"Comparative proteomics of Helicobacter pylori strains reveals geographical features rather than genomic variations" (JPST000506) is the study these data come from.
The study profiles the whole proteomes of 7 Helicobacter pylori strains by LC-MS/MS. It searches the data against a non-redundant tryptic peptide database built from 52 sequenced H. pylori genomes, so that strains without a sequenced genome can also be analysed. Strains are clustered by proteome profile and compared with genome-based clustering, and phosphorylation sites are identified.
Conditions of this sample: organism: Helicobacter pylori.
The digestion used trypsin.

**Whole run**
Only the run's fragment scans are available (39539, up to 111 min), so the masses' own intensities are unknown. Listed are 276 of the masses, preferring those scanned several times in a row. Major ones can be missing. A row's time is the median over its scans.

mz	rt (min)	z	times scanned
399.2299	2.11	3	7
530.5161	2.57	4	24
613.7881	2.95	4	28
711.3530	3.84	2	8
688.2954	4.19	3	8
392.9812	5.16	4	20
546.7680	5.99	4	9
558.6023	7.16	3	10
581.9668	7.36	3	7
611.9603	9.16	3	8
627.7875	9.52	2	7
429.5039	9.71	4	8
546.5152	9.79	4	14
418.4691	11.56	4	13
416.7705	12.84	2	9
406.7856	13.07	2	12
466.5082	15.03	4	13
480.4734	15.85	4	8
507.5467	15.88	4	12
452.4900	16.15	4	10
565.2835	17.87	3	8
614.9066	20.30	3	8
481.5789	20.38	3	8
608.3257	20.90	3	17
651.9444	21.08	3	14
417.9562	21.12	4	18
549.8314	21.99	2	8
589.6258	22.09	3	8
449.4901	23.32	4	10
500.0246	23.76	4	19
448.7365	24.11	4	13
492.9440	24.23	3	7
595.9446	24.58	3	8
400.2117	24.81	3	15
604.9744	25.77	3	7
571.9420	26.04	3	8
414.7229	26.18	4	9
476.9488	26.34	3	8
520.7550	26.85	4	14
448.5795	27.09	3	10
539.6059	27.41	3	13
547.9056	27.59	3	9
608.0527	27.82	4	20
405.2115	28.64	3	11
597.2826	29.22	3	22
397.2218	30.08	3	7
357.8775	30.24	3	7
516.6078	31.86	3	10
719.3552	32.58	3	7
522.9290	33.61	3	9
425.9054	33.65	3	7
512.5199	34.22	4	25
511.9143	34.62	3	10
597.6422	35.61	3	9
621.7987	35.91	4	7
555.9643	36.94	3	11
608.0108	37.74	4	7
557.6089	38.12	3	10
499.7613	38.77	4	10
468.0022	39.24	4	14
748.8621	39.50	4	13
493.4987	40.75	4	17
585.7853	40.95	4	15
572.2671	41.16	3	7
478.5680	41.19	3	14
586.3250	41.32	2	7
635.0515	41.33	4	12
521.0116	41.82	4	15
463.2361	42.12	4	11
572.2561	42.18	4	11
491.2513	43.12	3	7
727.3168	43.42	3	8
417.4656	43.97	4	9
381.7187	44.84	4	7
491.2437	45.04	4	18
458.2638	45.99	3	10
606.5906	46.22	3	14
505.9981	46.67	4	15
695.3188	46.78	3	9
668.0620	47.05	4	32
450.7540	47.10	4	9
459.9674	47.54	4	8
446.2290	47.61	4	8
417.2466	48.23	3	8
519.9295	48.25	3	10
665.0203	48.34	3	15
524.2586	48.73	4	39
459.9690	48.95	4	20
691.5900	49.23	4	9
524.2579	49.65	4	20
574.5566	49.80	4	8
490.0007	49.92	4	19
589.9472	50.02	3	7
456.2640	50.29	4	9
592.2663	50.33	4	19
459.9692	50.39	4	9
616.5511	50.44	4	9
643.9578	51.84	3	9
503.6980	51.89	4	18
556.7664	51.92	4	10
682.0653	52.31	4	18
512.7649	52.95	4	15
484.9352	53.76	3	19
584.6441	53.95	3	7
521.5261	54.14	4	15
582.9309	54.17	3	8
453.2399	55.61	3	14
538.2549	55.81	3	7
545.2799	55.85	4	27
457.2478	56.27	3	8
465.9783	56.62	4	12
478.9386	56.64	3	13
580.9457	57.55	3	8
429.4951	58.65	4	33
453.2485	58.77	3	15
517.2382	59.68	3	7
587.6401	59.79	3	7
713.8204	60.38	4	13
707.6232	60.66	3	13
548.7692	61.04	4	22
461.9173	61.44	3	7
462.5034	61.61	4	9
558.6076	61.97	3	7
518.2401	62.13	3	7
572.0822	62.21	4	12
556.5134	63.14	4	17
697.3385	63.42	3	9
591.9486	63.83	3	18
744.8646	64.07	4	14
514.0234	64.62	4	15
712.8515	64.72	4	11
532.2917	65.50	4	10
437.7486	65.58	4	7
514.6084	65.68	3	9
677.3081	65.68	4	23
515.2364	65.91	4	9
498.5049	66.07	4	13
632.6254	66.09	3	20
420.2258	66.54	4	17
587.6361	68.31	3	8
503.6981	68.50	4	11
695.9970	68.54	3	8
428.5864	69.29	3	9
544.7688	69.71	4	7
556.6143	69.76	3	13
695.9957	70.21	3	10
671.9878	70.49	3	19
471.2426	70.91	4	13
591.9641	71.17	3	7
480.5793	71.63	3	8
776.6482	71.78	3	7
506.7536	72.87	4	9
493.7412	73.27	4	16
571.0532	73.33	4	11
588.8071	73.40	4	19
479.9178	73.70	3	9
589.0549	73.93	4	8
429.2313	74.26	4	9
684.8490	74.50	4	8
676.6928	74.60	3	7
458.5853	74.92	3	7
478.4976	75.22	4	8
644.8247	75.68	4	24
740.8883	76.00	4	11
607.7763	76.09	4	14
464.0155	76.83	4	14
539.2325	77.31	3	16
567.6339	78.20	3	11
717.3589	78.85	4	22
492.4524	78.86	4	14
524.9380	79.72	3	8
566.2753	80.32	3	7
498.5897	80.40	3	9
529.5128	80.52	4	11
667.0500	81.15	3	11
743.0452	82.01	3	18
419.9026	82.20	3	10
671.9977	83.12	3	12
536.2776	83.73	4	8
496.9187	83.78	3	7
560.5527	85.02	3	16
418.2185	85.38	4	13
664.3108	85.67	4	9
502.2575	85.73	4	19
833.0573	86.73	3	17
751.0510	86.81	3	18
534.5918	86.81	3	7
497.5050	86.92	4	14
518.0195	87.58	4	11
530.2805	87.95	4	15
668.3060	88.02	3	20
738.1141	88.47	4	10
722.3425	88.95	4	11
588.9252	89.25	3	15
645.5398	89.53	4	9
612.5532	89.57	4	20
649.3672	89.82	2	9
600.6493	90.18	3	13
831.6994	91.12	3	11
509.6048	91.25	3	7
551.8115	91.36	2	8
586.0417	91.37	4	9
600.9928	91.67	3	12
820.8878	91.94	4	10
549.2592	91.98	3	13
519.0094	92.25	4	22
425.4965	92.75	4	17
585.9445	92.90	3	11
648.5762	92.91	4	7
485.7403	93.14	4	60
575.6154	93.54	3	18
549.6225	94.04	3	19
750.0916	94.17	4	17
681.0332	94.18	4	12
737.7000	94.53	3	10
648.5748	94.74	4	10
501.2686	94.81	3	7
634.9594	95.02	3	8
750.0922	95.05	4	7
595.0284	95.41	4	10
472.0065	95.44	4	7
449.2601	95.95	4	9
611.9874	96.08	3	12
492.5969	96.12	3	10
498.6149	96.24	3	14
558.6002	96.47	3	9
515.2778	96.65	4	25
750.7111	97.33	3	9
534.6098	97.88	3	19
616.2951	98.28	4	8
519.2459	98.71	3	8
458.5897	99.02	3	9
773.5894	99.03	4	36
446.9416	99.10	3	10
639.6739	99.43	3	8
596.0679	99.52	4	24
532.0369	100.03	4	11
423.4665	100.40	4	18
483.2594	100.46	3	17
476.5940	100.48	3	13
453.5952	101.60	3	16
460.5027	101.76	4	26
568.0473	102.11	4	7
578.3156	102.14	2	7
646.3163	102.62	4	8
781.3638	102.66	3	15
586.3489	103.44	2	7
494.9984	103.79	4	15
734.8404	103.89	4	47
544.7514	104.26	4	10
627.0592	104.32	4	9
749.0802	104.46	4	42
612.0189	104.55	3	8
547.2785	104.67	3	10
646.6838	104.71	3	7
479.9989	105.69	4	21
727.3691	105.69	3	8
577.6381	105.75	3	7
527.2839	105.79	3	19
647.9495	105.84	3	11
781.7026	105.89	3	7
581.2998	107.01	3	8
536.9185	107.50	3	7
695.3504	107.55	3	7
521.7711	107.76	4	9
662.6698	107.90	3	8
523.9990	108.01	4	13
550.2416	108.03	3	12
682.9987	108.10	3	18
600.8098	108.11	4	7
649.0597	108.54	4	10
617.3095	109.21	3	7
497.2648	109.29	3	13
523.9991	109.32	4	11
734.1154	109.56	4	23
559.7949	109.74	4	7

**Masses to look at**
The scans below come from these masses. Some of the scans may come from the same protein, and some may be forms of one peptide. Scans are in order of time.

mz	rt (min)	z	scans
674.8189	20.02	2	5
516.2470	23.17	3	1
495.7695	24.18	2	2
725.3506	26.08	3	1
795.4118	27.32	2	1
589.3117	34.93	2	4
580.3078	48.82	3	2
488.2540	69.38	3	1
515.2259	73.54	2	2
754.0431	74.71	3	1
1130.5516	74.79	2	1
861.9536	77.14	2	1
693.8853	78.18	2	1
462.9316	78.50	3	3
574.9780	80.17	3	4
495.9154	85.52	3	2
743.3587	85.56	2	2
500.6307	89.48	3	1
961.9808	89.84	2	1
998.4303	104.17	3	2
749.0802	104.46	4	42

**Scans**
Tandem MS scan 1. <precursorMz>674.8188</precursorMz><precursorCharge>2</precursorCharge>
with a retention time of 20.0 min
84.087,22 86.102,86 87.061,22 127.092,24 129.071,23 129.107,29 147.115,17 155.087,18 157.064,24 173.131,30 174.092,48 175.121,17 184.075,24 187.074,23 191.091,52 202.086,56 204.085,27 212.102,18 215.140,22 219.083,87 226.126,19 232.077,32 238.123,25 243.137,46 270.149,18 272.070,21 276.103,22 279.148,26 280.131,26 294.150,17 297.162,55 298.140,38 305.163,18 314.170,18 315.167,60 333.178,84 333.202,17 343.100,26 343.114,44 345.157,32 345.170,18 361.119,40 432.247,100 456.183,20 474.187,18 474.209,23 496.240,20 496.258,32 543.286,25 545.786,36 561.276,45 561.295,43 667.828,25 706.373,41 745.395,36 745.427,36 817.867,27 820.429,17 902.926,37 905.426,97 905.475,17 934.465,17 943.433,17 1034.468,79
Assignments: 147.115 -> y1, 333.178 -> y3, 432.247 -> y4, 561.295 -> y5, 745.395 -> y7, 905.426 -> y8, 1034.468 -> y9, 202.086 -> b2, 315.167 -> b3, 543.286 -> y5-H2O, 184.075 -> b2-H2O, 297.162 -> b3-H2O, 298.140 -> b3-NH3, 174.092 -> a2, 314.170 -> internal AIE, 343.114 -> internal EC[Carbamidomethyl]A-H2O, 345.157 -> internal C[Carbamidomethyl]AI, 361.119 -> internal EC[Carbamidomethyl]A, 474.209 -> internal LEC[Carbamidomethyl]A
Call: NSLEC[Carbamidomethyl]AIEVGEK (99%)

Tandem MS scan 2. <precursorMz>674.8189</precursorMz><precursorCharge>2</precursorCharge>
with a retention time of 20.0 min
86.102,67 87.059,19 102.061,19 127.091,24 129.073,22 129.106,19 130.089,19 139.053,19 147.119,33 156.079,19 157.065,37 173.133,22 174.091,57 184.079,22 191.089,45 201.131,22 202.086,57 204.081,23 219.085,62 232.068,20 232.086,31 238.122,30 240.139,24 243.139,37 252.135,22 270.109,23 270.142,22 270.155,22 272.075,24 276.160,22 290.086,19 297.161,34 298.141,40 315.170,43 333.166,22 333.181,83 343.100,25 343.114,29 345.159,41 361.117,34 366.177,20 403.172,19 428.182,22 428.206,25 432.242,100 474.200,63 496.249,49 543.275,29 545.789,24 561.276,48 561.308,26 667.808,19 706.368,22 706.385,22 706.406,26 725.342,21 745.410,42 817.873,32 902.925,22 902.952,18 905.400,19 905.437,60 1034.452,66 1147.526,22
The same precursor as scan 1 and at about the same time. Recurring here: scan 1's b2, b3, y3, y4, y7, y8 and y9.
Assignments: 276.160 -> y2, 333.181 -> y3, 432.242 -> y4, 561.276 -> y5, 745.410 -> y7, 905.437 -> y8, 1034.452 -> y9, 1147.526 -> y10, 202.086 -> b2, 315.170 -> b3, 130.089 -> y1-NH3, 543.275 -> y5-H2O, 184.079 -> b2-H2O, 297.161 -> b3-H2O, 298.141 -> b3-NH3, 174.091 -> a2, 345.159 -> internal C[Carbamidomethyl]AI, 361.117 -> internal EC[Carbamidomethyl]A, 474.200 -> internal LEC[Carbamidomethyl]A
Call: NSLEC[Carbamidomethyl]AIEVGEK (99%)

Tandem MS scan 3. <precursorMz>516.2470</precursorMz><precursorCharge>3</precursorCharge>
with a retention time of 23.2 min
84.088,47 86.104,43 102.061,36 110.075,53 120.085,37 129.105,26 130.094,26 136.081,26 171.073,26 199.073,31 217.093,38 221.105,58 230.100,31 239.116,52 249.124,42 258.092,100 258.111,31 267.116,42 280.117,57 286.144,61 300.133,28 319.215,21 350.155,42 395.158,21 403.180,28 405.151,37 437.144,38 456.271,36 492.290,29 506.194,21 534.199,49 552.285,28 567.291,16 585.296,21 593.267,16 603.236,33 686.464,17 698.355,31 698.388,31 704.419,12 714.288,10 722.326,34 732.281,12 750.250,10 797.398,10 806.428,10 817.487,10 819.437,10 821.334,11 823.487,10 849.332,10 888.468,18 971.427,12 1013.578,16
Assignments: 456.271 -> y4, 585.296 -> y5, 698.388 -> y6, 258.092 -> b2, 405.151 -> b3, 534.199 -> b4, 750.250 -> b6, 849.332 -> b7, 129.105 -> y1-H2O, 567.291 -> y5-H2O, 603.236 -> b5-H2O, 732.281 -> b6-H2O, 230.100 -> a2, 821.334 -> a7, 437.144 -> internal C[Carbamidomethyl]FE
Call: PC[Carbamidomethyl]FESEVLEHATK (70%); or PC[Carbamidomethyl]FESEVLEHTAK (20%)
More than one sequence is compatible with the scan.

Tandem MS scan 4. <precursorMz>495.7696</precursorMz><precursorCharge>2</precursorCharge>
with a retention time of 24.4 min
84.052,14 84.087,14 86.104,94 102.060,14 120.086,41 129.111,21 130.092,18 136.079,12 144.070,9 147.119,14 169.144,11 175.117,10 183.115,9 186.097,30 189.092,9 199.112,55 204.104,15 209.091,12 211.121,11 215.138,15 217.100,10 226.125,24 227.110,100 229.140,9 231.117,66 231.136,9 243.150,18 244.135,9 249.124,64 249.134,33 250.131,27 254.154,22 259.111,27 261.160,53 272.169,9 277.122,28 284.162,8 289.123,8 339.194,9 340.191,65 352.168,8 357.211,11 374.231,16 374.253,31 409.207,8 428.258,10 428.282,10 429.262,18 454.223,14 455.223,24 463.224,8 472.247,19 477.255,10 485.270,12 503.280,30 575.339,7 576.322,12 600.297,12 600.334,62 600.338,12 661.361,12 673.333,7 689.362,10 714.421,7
Assignments: none
Call: no peptide assigned

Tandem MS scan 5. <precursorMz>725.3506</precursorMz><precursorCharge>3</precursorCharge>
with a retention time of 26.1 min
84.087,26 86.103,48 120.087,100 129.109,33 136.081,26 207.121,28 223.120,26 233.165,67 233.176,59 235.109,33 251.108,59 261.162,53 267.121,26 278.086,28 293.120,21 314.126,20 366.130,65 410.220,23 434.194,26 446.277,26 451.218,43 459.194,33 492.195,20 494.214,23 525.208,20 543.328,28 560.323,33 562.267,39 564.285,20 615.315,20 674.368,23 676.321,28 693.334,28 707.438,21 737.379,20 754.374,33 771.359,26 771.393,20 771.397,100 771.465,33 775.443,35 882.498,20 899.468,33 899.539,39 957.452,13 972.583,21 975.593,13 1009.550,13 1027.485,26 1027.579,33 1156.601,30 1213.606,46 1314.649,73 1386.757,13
Assignments: 446.277 -> y4, 560.323 -> y5, 674.368 -> y6, 771.397 -> y7, 899.539 -> y8, 1027.579 -> y9, 1156.601 -> y10, 1213.606 -> y11, 1314.649 -> y12, 693.334 -> y13^2, 957.452 -> y17^2, 261.162 -> b2, 754.374 -> y7-NH3, 882.498 -> y8-NH3, 1009.550 -> y9-H2O, 771.359 -> b6-H2O, 233.165 -> a2, 366.130 -> internal SYD
Call: LFSYDYATGEQKPNNGLTR (99%)

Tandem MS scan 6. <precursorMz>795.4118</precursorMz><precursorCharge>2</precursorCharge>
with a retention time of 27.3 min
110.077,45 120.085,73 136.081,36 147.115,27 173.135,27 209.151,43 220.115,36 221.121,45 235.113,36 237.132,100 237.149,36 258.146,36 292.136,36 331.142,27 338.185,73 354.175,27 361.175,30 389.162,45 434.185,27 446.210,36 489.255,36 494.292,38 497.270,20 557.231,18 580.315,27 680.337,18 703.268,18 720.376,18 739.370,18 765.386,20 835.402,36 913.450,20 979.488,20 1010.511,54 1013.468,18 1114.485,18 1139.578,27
Assignments: 147.115 -> y1, 494.292 -> y4, 913.450 -> y9, 1010.511 -> y10, 1139.578 -> y11, 237.132 -> b2, 338.185 -> b3, 580.315 -> b5, 497.270 -> y10-NH3^2
Call: VHTIEPGAYGAYLAK (99%)

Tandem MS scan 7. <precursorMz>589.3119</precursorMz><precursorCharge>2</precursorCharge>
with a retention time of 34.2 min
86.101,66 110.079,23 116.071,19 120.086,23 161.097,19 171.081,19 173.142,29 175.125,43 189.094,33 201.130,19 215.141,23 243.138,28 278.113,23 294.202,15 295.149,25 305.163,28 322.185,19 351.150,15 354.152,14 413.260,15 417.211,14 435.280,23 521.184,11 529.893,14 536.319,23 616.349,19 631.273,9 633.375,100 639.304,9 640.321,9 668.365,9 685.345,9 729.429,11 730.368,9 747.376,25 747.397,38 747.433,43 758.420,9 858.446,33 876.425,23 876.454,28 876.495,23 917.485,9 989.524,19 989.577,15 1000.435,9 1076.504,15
Assignments: 175.125 -> y1, 322.185 -> y2, 435.280 -> y3, 536.319 -> y4, 633.375 -> y5, 747.397 -> y6, 876.454 -> y7, 989.524 -> y8, 189.094 -> b2, 305.163 -> y2-NH3, 616.349 -> y5-NH3, 729.429 -> y6-H2O, 730.368 -> y6-NH3, 858.446 -> y7-H2O, 171.081 -> b2-H2O, 161.097 -> a2, 215.141 -> internal TL, 243.138 -> internal LE
Call: TSLENPTLFR (99%)

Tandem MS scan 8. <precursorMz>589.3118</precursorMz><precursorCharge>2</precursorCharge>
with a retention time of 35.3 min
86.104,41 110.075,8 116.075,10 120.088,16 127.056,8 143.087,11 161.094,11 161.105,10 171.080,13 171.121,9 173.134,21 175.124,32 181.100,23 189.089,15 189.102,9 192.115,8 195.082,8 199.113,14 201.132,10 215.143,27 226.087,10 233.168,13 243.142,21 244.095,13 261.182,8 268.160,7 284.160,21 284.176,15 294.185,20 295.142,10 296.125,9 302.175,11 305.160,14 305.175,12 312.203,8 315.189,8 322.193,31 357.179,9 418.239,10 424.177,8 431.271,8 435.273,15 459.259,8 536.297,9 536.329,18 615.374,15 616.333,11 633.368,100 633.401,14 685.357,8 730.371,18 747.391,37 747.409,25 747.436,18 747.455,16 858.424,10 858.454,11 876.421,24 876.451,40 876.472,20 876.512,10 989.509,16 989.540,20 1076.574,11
The same precursor as scan 7. The peaks in common include scan 7's y1, y2, y3, y4, y5, y6, y7 and y8.
Assignments: 175.124 -> y1, 322.193 -> y2, 435.273 -> y3, 536.329 -> y4, 633.368 -> y5, 747.409 -> y6, 876.451 -> y7, 989.540 -> y8, 1076.574 -> y9, 189.089 -> b2, 302.175 -> b3, 305.160 -> y2-NH3, 418.239 -> y3-NH3, 615.374 -> y5-H2O, 616.333 -> y5-NH3, 730.371 -> y6-NH3, 858.454 -> y7-H2O, 171.080 -> b2-H2O, 284.160 -> b3-H2O, 161.094 -> a2, 181.100 -> internal PT-H2O, 199.113 -> internal PT, 215.143 -> internal TL, 226.087 -> internal EN-H2O, 244.095 -> internal EN, 357.179 -> internal LEN, 459.259 -> internal PTLF
Call: TSLENPTLFR (99%)

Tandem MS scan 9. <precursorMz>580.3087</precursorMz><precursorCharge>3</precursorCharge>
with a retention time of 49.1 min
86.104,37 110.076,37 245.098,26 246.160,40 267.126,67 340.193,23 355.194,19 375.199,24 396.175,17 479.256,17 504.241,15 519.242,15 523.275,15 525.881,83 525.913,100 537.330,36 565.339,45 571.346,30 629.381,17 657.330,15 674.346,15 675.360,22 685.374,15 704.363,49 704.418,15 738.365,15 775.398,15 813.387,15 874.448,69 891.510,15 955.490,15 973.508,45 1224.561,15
Assignments: 246.160 -> y2, 375.199 -> y3, 504.241 -> y4, 704.363 -> y6, 874.448 -> y8, 973.508 -> y9, 245.098 -> b2, 955.490 -> y9-H2O, 565.339 -> b6-CH4SO, 738.365 -> b14-H2O^2
Call: M[Oxidation]PLVTAHVGISLEEAR (90%)

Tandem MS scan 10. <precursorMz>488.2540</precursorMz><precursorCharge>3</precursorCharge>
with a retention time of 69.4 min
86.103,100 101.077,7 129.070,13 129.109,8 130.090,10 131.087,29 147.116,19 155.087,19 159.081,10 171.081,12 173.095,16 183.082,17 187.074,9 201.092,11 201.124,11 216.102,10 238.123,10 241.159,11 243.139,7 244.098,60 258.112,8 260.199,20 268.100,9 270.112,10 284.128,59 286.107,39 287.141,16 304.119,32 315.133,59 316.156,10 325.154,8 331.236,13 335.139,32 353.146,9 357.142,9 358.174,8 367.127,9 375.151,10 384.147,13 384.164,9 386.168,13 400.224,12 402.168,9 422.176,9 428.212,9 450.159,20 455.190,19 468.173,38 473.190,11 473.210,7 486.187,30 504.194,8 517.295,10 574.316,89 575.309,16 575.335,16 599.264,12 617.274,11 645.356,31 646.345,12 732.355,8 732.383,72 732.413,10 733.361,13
Assignments: 147.116 -> y1, 260.199 -> y2, 331.236 -> y3, 517.295 -> y5, 574.316 -> y6, 645.356 -> y7, 732.383 -> y8, 201.092 -> b2, 504.194 -> b5, 617.274 -> b6, 130.090 -> y1-NH3, 358.174 -> y8-NH3^2, 183.082 -> b2-H2O, 284.128 -> b3-H2O, 486.187 -> b5-H2O, 599.264 -> b6-H2O, 173.095 -> a2, 216.102 -> internal SAG, 244.098 -> internal GAD, 258.112 -> internal ADA, 286.107 -> internal TSD-H2O, 304.119 -> internal TSD, 315.133 -> internal AGAD, 375.151 -> internal ATSD
Call: EATSDLISAGADAIK as its M+1 isotope (99%)

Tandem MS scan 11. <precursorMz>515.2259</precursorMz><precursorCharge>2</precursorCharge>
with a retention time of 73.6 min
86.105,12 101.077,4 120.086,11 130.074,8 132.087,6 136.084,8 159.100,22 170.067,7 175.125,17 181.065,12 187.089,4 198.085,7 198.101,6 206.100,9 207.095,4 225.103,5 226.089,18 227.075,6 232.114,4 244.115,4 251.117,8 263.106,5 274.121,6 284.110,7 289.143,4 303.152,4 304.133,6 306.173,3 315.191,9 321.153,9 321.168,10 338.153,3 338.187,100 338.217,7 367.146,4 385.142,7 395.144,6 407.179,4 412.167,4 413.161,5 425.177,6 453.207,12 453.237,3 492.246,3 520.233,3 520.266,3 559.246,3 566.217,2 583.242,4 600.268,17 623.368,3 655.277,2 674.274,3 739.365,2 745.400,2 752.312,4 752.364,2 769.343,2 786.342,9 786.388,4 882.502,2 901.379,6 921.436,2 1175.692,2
Assignments: 175.125 -> y1, 338.187 -> y2, 453.207 -> y3, 600.268 -> y4, 786.342 -> y5, 901.379 -> y6, 321.153 -> y2-NH3, 583.242 -> y4-NH3, 769.343 -> y5-NH3, 226.089 -> b2-H2O, 412.167 -> b3-H2O, 413.161 -> b3-NH3, 559.246 -> b4-H2O, 674.274 -> b5-H2O, 263.106 -> internal FD
Call: QDWFDYR (99%)

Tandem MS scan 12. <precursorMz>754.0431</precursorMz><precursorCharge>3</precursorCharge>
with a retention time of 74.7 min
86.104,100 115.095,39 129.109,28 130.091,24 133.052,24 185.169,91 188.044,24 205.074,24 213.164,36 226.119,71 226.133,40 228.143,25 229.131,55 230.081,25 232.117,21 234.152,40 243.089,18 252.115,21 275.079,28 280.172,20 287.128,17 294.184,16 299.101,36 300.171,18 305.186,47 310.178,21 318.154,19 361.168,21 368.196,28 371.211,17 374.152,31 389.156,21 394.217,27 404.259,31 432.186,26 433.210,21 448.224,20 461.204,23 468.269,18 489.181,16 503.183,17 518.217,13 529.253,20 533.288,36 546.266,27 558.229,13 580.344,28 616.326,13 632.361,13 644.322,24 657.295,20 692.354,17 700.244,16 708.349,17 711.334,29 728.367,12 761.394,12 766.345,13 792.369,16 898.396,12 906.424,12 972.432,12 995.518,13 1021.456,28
Assignments: 234.152 -> y2, 305.186 -> y3, 404.259 -> y4, 533.288 -> y5, 632.361 -> y6, 792.369 -> y7, 906.424 -> y8, 1021.456 -> y9, 213.164 -> b2, 644.322 -> b7, 130.091 -> y1-NH3, 580.344 -> b7-CH4SO, 185.169 -> a2, 374.152 -> internal NC[Carbamidomethyl]V, 489.181 -> internal DNC[Carbamidomethyl]V, 503.183 -> internal IDNC[Carbamidomethyl]
Call: IVAGVGM[Oxidation]PQVSAIDNC[Carbamidomethyl]VEVASK (90%)

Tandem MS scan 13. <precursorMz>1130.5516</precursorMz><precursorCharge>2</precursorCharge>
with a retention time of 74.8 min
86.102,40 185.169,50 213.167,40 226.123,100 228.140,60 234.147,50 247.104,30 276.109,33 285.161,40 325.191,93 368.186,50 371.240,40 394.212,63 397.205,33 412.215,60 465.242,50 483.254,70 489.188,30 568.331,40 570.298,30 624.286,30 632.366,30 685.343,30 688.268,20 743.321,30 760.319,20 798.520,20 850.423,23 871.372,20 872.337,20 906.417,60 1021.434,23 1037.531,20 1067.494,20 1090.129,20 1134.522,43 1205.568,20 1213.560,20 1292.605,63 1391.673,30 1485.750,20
The same neutral mass as scan 12, in a different charge state and at about the same time. Recurring here: scan 12's b2, y2, y6, y8 and y9.
Assignments: 234.147 -> y2, 632.366 -> y6, 906.417 -> y8, 1021.434 -> y9, 1134.522 -> y10, 1205.568 -> y11, 1292.605 -> y12, 1391.673 -> y13, 213.167 -> b2, 1037.531 -> b11-H2O, 185.169 -> a2, 412.215 -> internal PQVS, 483.254 -> internal PQVSA
Call: IVAGVGM[Oxidation]PQVSAIDNC[Carbamidomethyl]VEVASK (90%)

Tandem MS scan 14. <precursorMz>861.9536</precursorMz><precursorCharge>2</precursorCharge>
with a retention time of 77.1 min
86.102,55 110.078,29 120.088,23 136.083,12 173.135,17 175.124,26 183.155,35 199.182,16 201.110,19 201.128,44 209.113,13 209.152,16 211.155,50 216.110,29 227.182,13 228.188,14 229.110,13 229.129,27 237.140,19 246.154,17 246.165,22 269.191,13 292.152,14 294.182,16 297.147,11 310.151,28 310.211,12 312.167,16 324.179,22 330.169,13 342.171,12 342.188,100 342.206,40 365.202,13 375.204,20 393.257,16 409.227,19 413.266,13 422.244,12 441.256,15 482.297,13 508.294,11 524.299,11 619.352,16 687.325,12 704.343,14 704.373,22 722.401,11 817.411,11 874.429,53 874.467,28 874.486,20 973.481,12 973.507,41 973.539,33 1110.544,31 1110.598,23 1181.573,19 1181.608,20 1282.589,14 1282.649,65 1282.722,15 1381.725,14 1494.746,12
Against scan 9, the neutral mass is about 16.01 Da lighter. Shared peaks include that scan's y2, y3 and y8.
Assignments: 175.124 -> y1, 246.154 -> y2, 375.204 -> y3, 704.343 -> y6, 817.411 -> y7, 874.467 -> y8, 973.539 -> y9, 1110.598 -> y10, 1181.608 -> y11, 1282.649 -> y12, 1381.725 -> y13, 342.188 -> b3, 441.256 -> b4, 229.129 -> y2-NH3, 687.325 -> y6-NH3, 324.179 -> b3-H2O, 524.299 -> b5-H2O, 201.110 -> a2, 413.266 -> a4, 310.151 -> internal TAH, 310.211 -> internal PLV, 330.169 -> internal SLE, 409.227 -> internal VTAH, 482.297 -> internal PLVTA, 619.352 -> internal PLVTAH
Call: MPLVTAHVGISLEEAR (99%)

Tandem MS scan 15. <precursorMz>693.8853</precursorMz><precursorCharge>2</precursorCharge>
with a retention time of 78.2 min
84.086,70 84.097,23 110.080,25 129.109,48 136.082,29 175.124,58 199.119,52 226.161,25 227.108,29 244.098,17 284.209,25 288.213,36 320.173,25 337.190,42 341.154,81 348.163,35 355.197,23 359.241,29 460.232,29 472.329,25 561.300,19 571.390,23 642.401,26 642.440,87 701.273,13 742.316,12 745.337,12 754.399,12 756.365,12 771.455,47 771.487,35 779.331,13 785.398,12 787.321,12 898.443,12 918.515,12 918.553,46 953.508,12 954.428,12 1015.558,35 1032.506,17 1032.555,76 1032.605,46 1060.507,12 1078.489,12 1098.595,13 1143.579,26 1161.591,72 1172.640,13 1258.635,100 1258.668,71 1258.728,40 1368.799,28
Assignments: 175.124 -> y1, 288.213 -> y2, 359.241 -> y3, 472.329 -> y4, 571.390 -> y5, 642.440 -> y6, 771.487 -> y7, 918.553 -> y8, 1032.605 -> y9, 1161.591 -> y10, 1258.668 -> y11, 226.161 -> b2, 355.197 -> b3, 745.337 -> b6, 1015.558 -> y9-NH3, 1143.579 -> y10-H2O, 337.190 -> b3-H2O, 898.443 -> b8-NH3, 227.108 -> internal PE, 244.098 -> internal EN, 341.154 -> internal PEN, 348.163 -> internal FEA
Call: KPENFEAVLALR (99%)

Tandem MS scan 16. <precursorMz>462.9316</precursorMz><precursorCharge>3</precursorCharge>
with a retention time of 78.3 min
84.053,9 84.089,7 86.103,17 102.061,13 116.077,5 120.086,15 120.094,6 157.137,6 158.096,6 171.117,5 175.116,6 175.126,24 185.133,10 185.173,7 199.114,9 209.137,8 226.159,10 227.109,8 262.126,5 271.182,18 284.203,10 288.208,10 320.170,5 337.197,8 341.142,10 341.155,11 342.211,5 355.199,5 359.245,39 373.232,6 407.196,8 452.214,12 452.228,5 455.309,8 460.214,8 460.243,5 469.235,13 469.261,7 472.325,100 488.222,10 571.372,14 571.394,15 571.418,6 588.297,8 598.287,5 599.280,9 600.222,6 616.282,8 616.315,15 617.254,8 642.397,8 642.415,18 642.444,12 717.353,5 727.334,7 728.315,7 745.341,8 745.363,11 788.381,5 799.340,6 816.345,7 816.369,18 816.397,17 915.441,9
Same neutral mass as scan 15, at another charge and at about the same time. Recurring here: scan 15's b2, b3, b6, y2, y3, y4, y5 and y6.
Assignments: 175.116 -> y1, 288.208 -> y2, 359.245 -> y3, 472.325 -> y4, 571.394 -> y5, 642.444 -> y6, 226.159 -> b2, 355.199 -> b3, 469.235 -> b4, 616.315 -> b5, 745.341 -> b6, 816.397 -> b7, 915.441 -> b8, 158.096 -> y1-NH3, 271.182 -> y2-NH3, 342.211 -> y3-NH3, 455.309 -> y4-NH3, 209.137 -> b2-NH3, 337.197 -> b3-H2O, 452.214 -> b4-NH3, 598.287 -> b5-H2O, 599.280 -> b5-NH3, 727.334 -> b6-H2O, 728.315 -> b6-NH3, 799.340 -> b7-NH3, 717.353 -> a6, 157.137 -> internal LA-CO, 171.117 -> internal AV, 185.133 -> internal LA, 284.203 -> internal AVL, 341.142 -> internal PEN, 488.222 -> internal PENF, 617.254 -> internal PENFE
Call: KPENFEAVLALR (99%)

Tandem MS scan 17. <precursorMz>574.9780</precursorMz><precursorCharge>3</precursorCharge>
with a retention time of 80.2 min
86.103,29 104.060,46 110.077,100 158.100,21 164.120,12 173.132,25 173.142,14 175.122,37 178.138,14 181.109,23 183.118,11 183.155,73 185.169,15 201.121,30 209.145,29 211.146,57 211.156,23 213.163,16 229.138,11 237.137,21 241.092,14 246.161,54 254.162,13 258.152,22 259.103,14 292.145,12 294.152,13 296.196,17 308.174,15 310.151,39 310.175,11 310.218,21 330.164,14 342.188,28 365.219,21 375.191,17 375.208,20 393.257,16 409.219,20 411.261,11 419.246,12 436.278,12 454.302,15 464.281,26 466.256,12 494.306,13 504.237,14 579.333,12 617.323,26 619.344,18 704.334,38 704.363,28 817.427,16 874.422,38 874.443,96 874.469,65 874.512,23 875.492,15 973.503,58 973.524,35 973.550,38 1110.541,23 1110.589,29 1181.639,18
The same neutral mass as scan 14, at another charge, but 3 min later. The peaks in common include scan 14's b3, y1, y2, y7, y8, y9 and y10.
Assignments: 175.122 -> y1, 246.161 -> y2, 375.191 -> y3, 504.237 -> y4, 617.323 -> y5, 704.363 -> y6, 817.427 -> y7, 409.219 -> y7^2, 874.469 -> y8, 973.524 -> y9, 1110.589 -> y10, 1181.639 -> y11, 342.188 -> b3, 229.138 -> y2-NH3, 292.145 -> internal TAH-H2O, 294.152 -> internal HVG, 308.174 -> internal AHV, 310.151 -> internal TAH, 310.218 -> internal PLV, 330.164 -> internal SLE, 411.261 -> internal PLVT
Call: MPLVTAHVGISLEEAR (99%)

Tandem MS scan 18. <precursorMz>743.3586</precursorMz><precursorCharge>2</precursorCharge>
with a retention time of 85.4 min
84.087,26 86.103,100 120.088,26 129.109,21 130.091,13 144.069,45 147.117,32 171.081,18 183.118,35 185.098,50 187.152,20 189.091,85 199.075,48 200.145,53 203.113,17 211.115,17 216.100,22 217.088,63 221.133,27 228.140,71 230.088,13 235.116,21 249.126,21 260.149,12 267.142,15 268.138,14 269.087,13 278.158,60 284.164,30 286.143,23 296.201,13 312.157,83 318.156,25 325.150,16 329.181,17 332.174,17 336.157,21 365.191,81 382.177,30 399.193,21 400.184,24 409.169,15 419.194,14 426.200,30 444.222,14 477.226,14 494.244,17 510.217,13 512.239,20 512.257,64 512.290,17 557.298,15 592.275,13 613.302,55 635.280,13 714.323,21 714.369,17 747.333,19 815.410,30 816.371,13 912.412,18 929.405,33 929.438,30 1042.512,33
Assignments: 147.117 -> y1, 278.158 -> y2, 365.191 -> y3, 512.257 -> y4, 613.302 -> y5, 714.369 -> y6, 815.410 -> y7, 929.438 -> y8, 1042.512 -> y9, 217.088 -> b2, 444.222 -> b4, 557.298 -> b5, 130.091 -> y1-NH3, 260.149 -> y2-H2O, 494.244 -> y4-H2O, 399.193 -> y7-H2O^2, 912.412 -> y8-NH3, 199.075 -> b2-H2O, 312.157 -> b3-H2O, 426.200 -> b4-H2O, 189.091 -> a2, 200.145 -> internal LN-CO, 216.100 -> internal NT, 221.133 -> internal TF-CO, 228.140 -> internal LN, 235.116 -> internal FS, 249.126 -> internal TF, 329.181 -> internal TLN, 336.157 -> internal TFS
Call: DTLNLNTTTFSMK (99%)

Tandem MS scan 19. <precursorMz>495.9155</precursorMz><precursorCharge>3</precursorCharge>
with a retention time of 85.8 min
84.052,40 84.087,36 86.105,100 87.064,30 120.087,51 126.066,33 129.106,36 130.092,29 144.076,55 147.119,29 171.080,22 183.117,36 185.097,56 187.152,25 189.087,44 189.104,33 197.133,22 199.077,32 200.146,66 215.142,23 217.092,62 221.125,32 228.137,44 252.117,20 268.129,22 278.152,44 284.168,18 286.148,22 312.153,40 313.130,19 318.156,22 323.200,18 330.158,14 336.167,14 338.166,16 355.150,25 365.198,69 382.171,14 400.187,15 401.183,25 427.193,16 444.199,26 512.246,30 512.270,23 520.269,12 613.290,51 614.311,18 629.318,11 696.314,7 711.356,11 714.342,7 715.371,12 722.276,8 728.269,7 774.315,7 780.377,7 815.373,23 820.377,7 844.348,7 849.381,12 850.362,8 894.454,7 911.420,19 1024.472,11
Same neutral mass as scan 18, at another charge and at about the same time. The peaks in common include scan 18's y2, y4 and y5.
Assignments: 278.152 -> y2, 512.246 -> y4, 613.290 -> y5, 714.342 -> y6, 815.373 -> y7, 330.158 -> b3, 444.199 -> b4, 696.314 -> y6-H2O, 911.420 -> y8-H2O, 1024.472 -> y9-H2O, 199.077 -> b2-H2O, 312.153 -> b3-H2O, 427.193 -> b4-NH3, 189.087 -> a2
Call: DTLNLNTTTFSMK (99%)

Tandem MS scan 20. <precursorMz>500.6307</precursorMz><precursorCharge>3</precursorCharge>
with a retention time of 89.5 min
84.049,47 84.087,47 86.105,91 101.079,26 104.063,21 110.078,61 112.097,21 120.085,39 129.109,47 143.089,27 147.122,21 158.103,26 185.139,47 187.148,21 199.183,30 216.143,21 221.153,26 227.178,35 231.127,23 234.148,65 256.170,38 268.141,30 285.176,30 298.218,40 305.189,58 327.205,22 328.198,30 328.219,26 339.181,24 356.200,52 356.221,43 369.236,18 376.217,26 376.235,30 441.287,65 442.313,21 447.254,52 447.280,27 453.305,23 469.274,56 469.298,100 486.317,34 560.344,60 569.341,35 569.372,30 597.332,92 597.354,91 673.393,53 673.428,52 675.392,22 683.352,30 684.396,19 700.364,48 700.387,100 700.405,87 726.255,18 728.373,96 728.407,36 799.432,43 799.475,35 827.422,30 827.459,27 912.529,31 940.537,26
Assignments: 234.148 -> y2, 305.189 -> y3, 376.217 -> y4, 447.254 -> y5, 560.344 -> y6, 673.428 -> y7, 285.176 -> b2, 143.089 -> b2^2, 356.200 -> b3, 469.298 -> b4, 597.354 -> b5, 728.373 -> b6, 827.459 -> b7, 940.537 -> b8, 216.143 -> y2-H2O, 268.141 -> b2-NH3, 339.181 -> b3-NH3, 129.109 -> a1, 328.219 -> a3, 700.405 -> a6, 799.475 -> a7, 256.170 -> internal LAA, 298.218 -> internal LLA, 327.205 -> internal LAAA
Call: RQAIQMVLLAAASK (99%)

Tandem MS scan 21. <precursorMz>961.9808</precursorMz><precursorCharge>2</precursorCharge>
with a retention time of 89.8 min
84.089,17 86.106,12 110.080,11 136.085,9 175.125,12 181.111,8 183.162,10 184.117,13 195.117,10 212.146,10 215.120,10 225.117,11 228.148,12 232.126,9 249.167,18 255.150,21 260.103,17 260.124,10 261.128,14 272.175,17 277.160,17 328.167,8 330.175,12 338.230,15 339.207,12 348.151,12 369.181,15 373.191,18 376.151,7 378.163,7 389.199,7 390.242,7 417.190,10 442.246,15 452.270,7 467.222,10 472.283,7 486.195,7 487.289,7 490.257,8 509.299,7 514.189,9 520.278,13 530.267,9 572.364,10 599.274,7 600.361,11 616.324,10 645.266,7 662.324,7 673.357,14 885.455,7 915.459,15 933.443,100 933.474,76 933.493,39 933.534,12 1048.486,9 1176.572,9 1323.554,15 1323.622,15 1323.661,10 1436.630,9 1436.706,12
Assignments: 175.125 -> y1, 272.175 -> y2, 673.357 -> y6, 933.474 -> y8, 1048.486 -> y9, 1176.572 -> y10, 1323.622 -> y11, 662.324 -> y11^2, 1436.706 -> y12, 487.289 -> b4, 600.361 -> b5, 255.150 -> y2-NH3, 369.181 -> y3-NH3, 915.459 -> y8-H2O, 338.230 -> b3-H2O, 339.207 -> b3-NH3, 572.364 -> a5, 373.191 -> internal QMI, 376.151 -> internal DPY
Call: KVQMIFQDPYSSLNPR (99%)

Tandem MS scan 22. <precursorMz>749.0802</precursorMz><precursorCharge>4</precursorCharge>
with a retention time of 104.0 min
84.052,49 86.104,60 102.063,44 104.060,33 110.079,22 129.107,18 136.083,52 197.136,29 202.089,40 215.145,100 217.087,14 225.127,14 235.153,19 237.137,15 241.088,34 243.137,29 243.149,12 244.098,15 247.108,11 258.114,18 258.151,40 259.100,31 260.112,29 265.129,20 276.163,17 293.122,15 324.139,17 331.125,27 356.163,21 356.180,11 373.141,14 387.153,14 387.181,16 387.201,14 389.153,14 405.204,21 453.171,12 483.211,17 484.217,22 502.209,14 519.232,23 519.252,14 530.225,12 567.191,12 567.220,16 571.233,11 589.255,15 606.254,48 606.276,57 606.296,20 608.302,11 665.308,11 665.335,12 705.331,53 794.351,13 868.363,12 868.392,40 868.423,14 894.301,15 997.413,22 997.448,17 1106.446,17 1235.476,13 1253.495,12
Assignments: 276.163 -> y2, 405.204 -> y3, 519.232 -> y4, 606.276 -> y5, 705.331 -> y6, 868.392 -> y7, 997.448 -> y8, 243.137 -> b2, 258.151 -> y2-H2O, 387.181 -> y3-H2O, 502.209 -> y4-NH3, 589.255 -> y5-NH3, 225.127 -> b2-H2O, 356.163 -> b3-H2O, 484.217 -> b4-H2O, 215.145 -> a2, 331.125 -> internal ENS, 373.141 -> internal NEE, 387.153 -> internal QEE, 389.153 -> internal MQE, 453.171 -> internal HADE
Call: ELMQEEIVHADENSEEIEYVSNEEK (90%)

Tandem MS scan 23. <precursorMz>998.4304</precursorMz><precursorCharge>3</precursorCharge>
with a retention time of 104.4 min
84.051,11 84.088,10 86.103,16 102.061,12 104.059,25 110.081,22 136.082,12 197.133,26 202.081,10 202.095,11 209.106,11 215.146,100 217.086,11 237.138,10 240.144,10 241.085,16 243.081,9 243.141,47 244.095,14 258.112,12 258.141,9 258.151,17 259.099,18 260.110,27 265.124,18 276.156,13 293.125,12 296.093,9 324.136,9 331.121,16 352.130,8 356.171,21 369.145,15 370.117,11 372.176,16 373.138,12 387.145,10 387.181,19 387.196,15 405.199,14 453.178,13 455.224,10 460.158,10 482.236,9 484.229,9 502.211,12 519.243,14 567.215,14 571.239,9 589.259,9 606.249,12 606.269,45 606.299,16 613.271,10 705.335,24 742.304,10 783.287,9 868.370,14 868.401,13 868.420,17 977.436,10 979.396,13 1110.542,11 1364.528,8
The same neutral mass as scan 22, at another charge and at about the same time. Shared peaks include scan 22's b2, y2, y3, y4, y5, y6 and y7.
Assignments: 276.156 -> y2, 405.199 -> y3, 519.243 -> y4, 606.269 -> y5, 705.335 -> y6, 868.401 -> y7, 1110.542 -> y9, 243.141 -> b2, 258.141 -> y2-H2O, 387.181 -> y3-H2O, 502.211 -> y4-NH3, 589.259 -> y5-NH3, 356.171 -> b3-H2O, 484.229 -> b4-H2O, 613.271 -> b5-H2O, 742.304 -> b6-H2O, 215.146 -> a2, 324.136 -> internal HAD, 331.121 -> internal ENS, 369.145 -> internal QEE-H2O, 372.176 -> internal EEI, 373.138 -> internal NEE, 387.145 -> internal QEE, 453.178 -> internal HADE
Call: ELMQEEIVHADENSEEIEYVSNEEK (90%)

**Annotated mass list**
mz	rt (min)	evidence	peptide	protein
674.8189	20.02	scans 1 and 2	NSLEC[Carbamidomethyl]AIEVGEK	a variant or close relative of ileS
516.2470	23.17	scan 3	PC[Carbamidomethyl]FESEVLEHATK (uncertain)	-
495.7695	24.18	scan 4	unknown	-
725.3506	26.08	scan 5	LFSYDYATGEQKPNNGLTR	a variant or close relative of Bifunctional metallophosphatase/5'-nucleotidase (A0A438PVK6)
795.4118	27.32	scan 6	VHTIEPGAYGAYLAK	Bifunctional metallophosphatase/5'-nucleotidase (A0A438PVK6)
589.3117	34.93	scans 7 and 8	TSLENPTLFR	ileS
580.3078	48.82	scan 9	M[Oxidation]PLVTAHVGISLEEAR	a variant or close relative of guaB
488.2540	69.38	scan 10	EATSDLISAGADAIK as its M+1 isotope	guaB
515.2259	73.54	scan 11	QDWFDYR	dppF
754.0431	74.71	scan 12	IVAGVGM[Oxidation]PQVSAIDNC[Carbamidomethyl]VEVASK	guaB
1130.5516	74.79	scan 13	IVAGVGM[Oxidation]PQVSAIDNC[Carbamidomethyl]VEVASK	guaB
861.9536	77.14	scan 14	MPLVTAHVGISLEEAR	a variant or close relative of guaB
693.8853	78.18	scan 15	KPENFEAVLALR	ileS
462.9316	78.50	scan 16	KPENFEAVLALR	ileS
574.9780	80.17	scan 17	MPLVTAHVGISLEEAR	a variant or close relative of guaB
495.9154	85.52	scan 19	DTLNLNTTTFSMK	ileS
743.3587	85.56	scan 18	DTLNLNTTTFSMK	ileS
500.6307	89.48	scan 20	RQAIQMVLLAAASK	a variant or close relative of ileS
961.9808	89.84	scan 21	KVQMIFQDPYSSLNPR	dppF
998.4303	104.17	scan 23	ELMQEEIVHADENSEEIEYVSNEEK	a variant or close relative of rpsB
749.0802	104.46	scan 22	ELMQEEIVHADENSEEIEYVSNEEK	a variant or close relative of rpsB

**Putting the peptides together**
- Scans 1, 2, 7, 8, 15, 16, 18, 19 and 20: 5 peptides of Isoleucine--tRNA ligase (ileS, P56456) or of its close relatives.
- Scans 5 and 6: 2 peptides of Bifunctional metallophosphatase/5'-nucleotidase (ECC12_03150, A0A438PVK6) or of its close relatives.
- Scans 9, 10, 12, 13, 14 and 17: 3 peptides of Inosine-5'-monophosphate dehydrogenase (guaB, P56088) or of its close relatives.
- Scans 11 and 21: 2 peptides of Dipeptide transport system ATP-binding protein (dppF, A0A238GU56). These scans cover residues 83-89 and 91-106 of its 268 residues.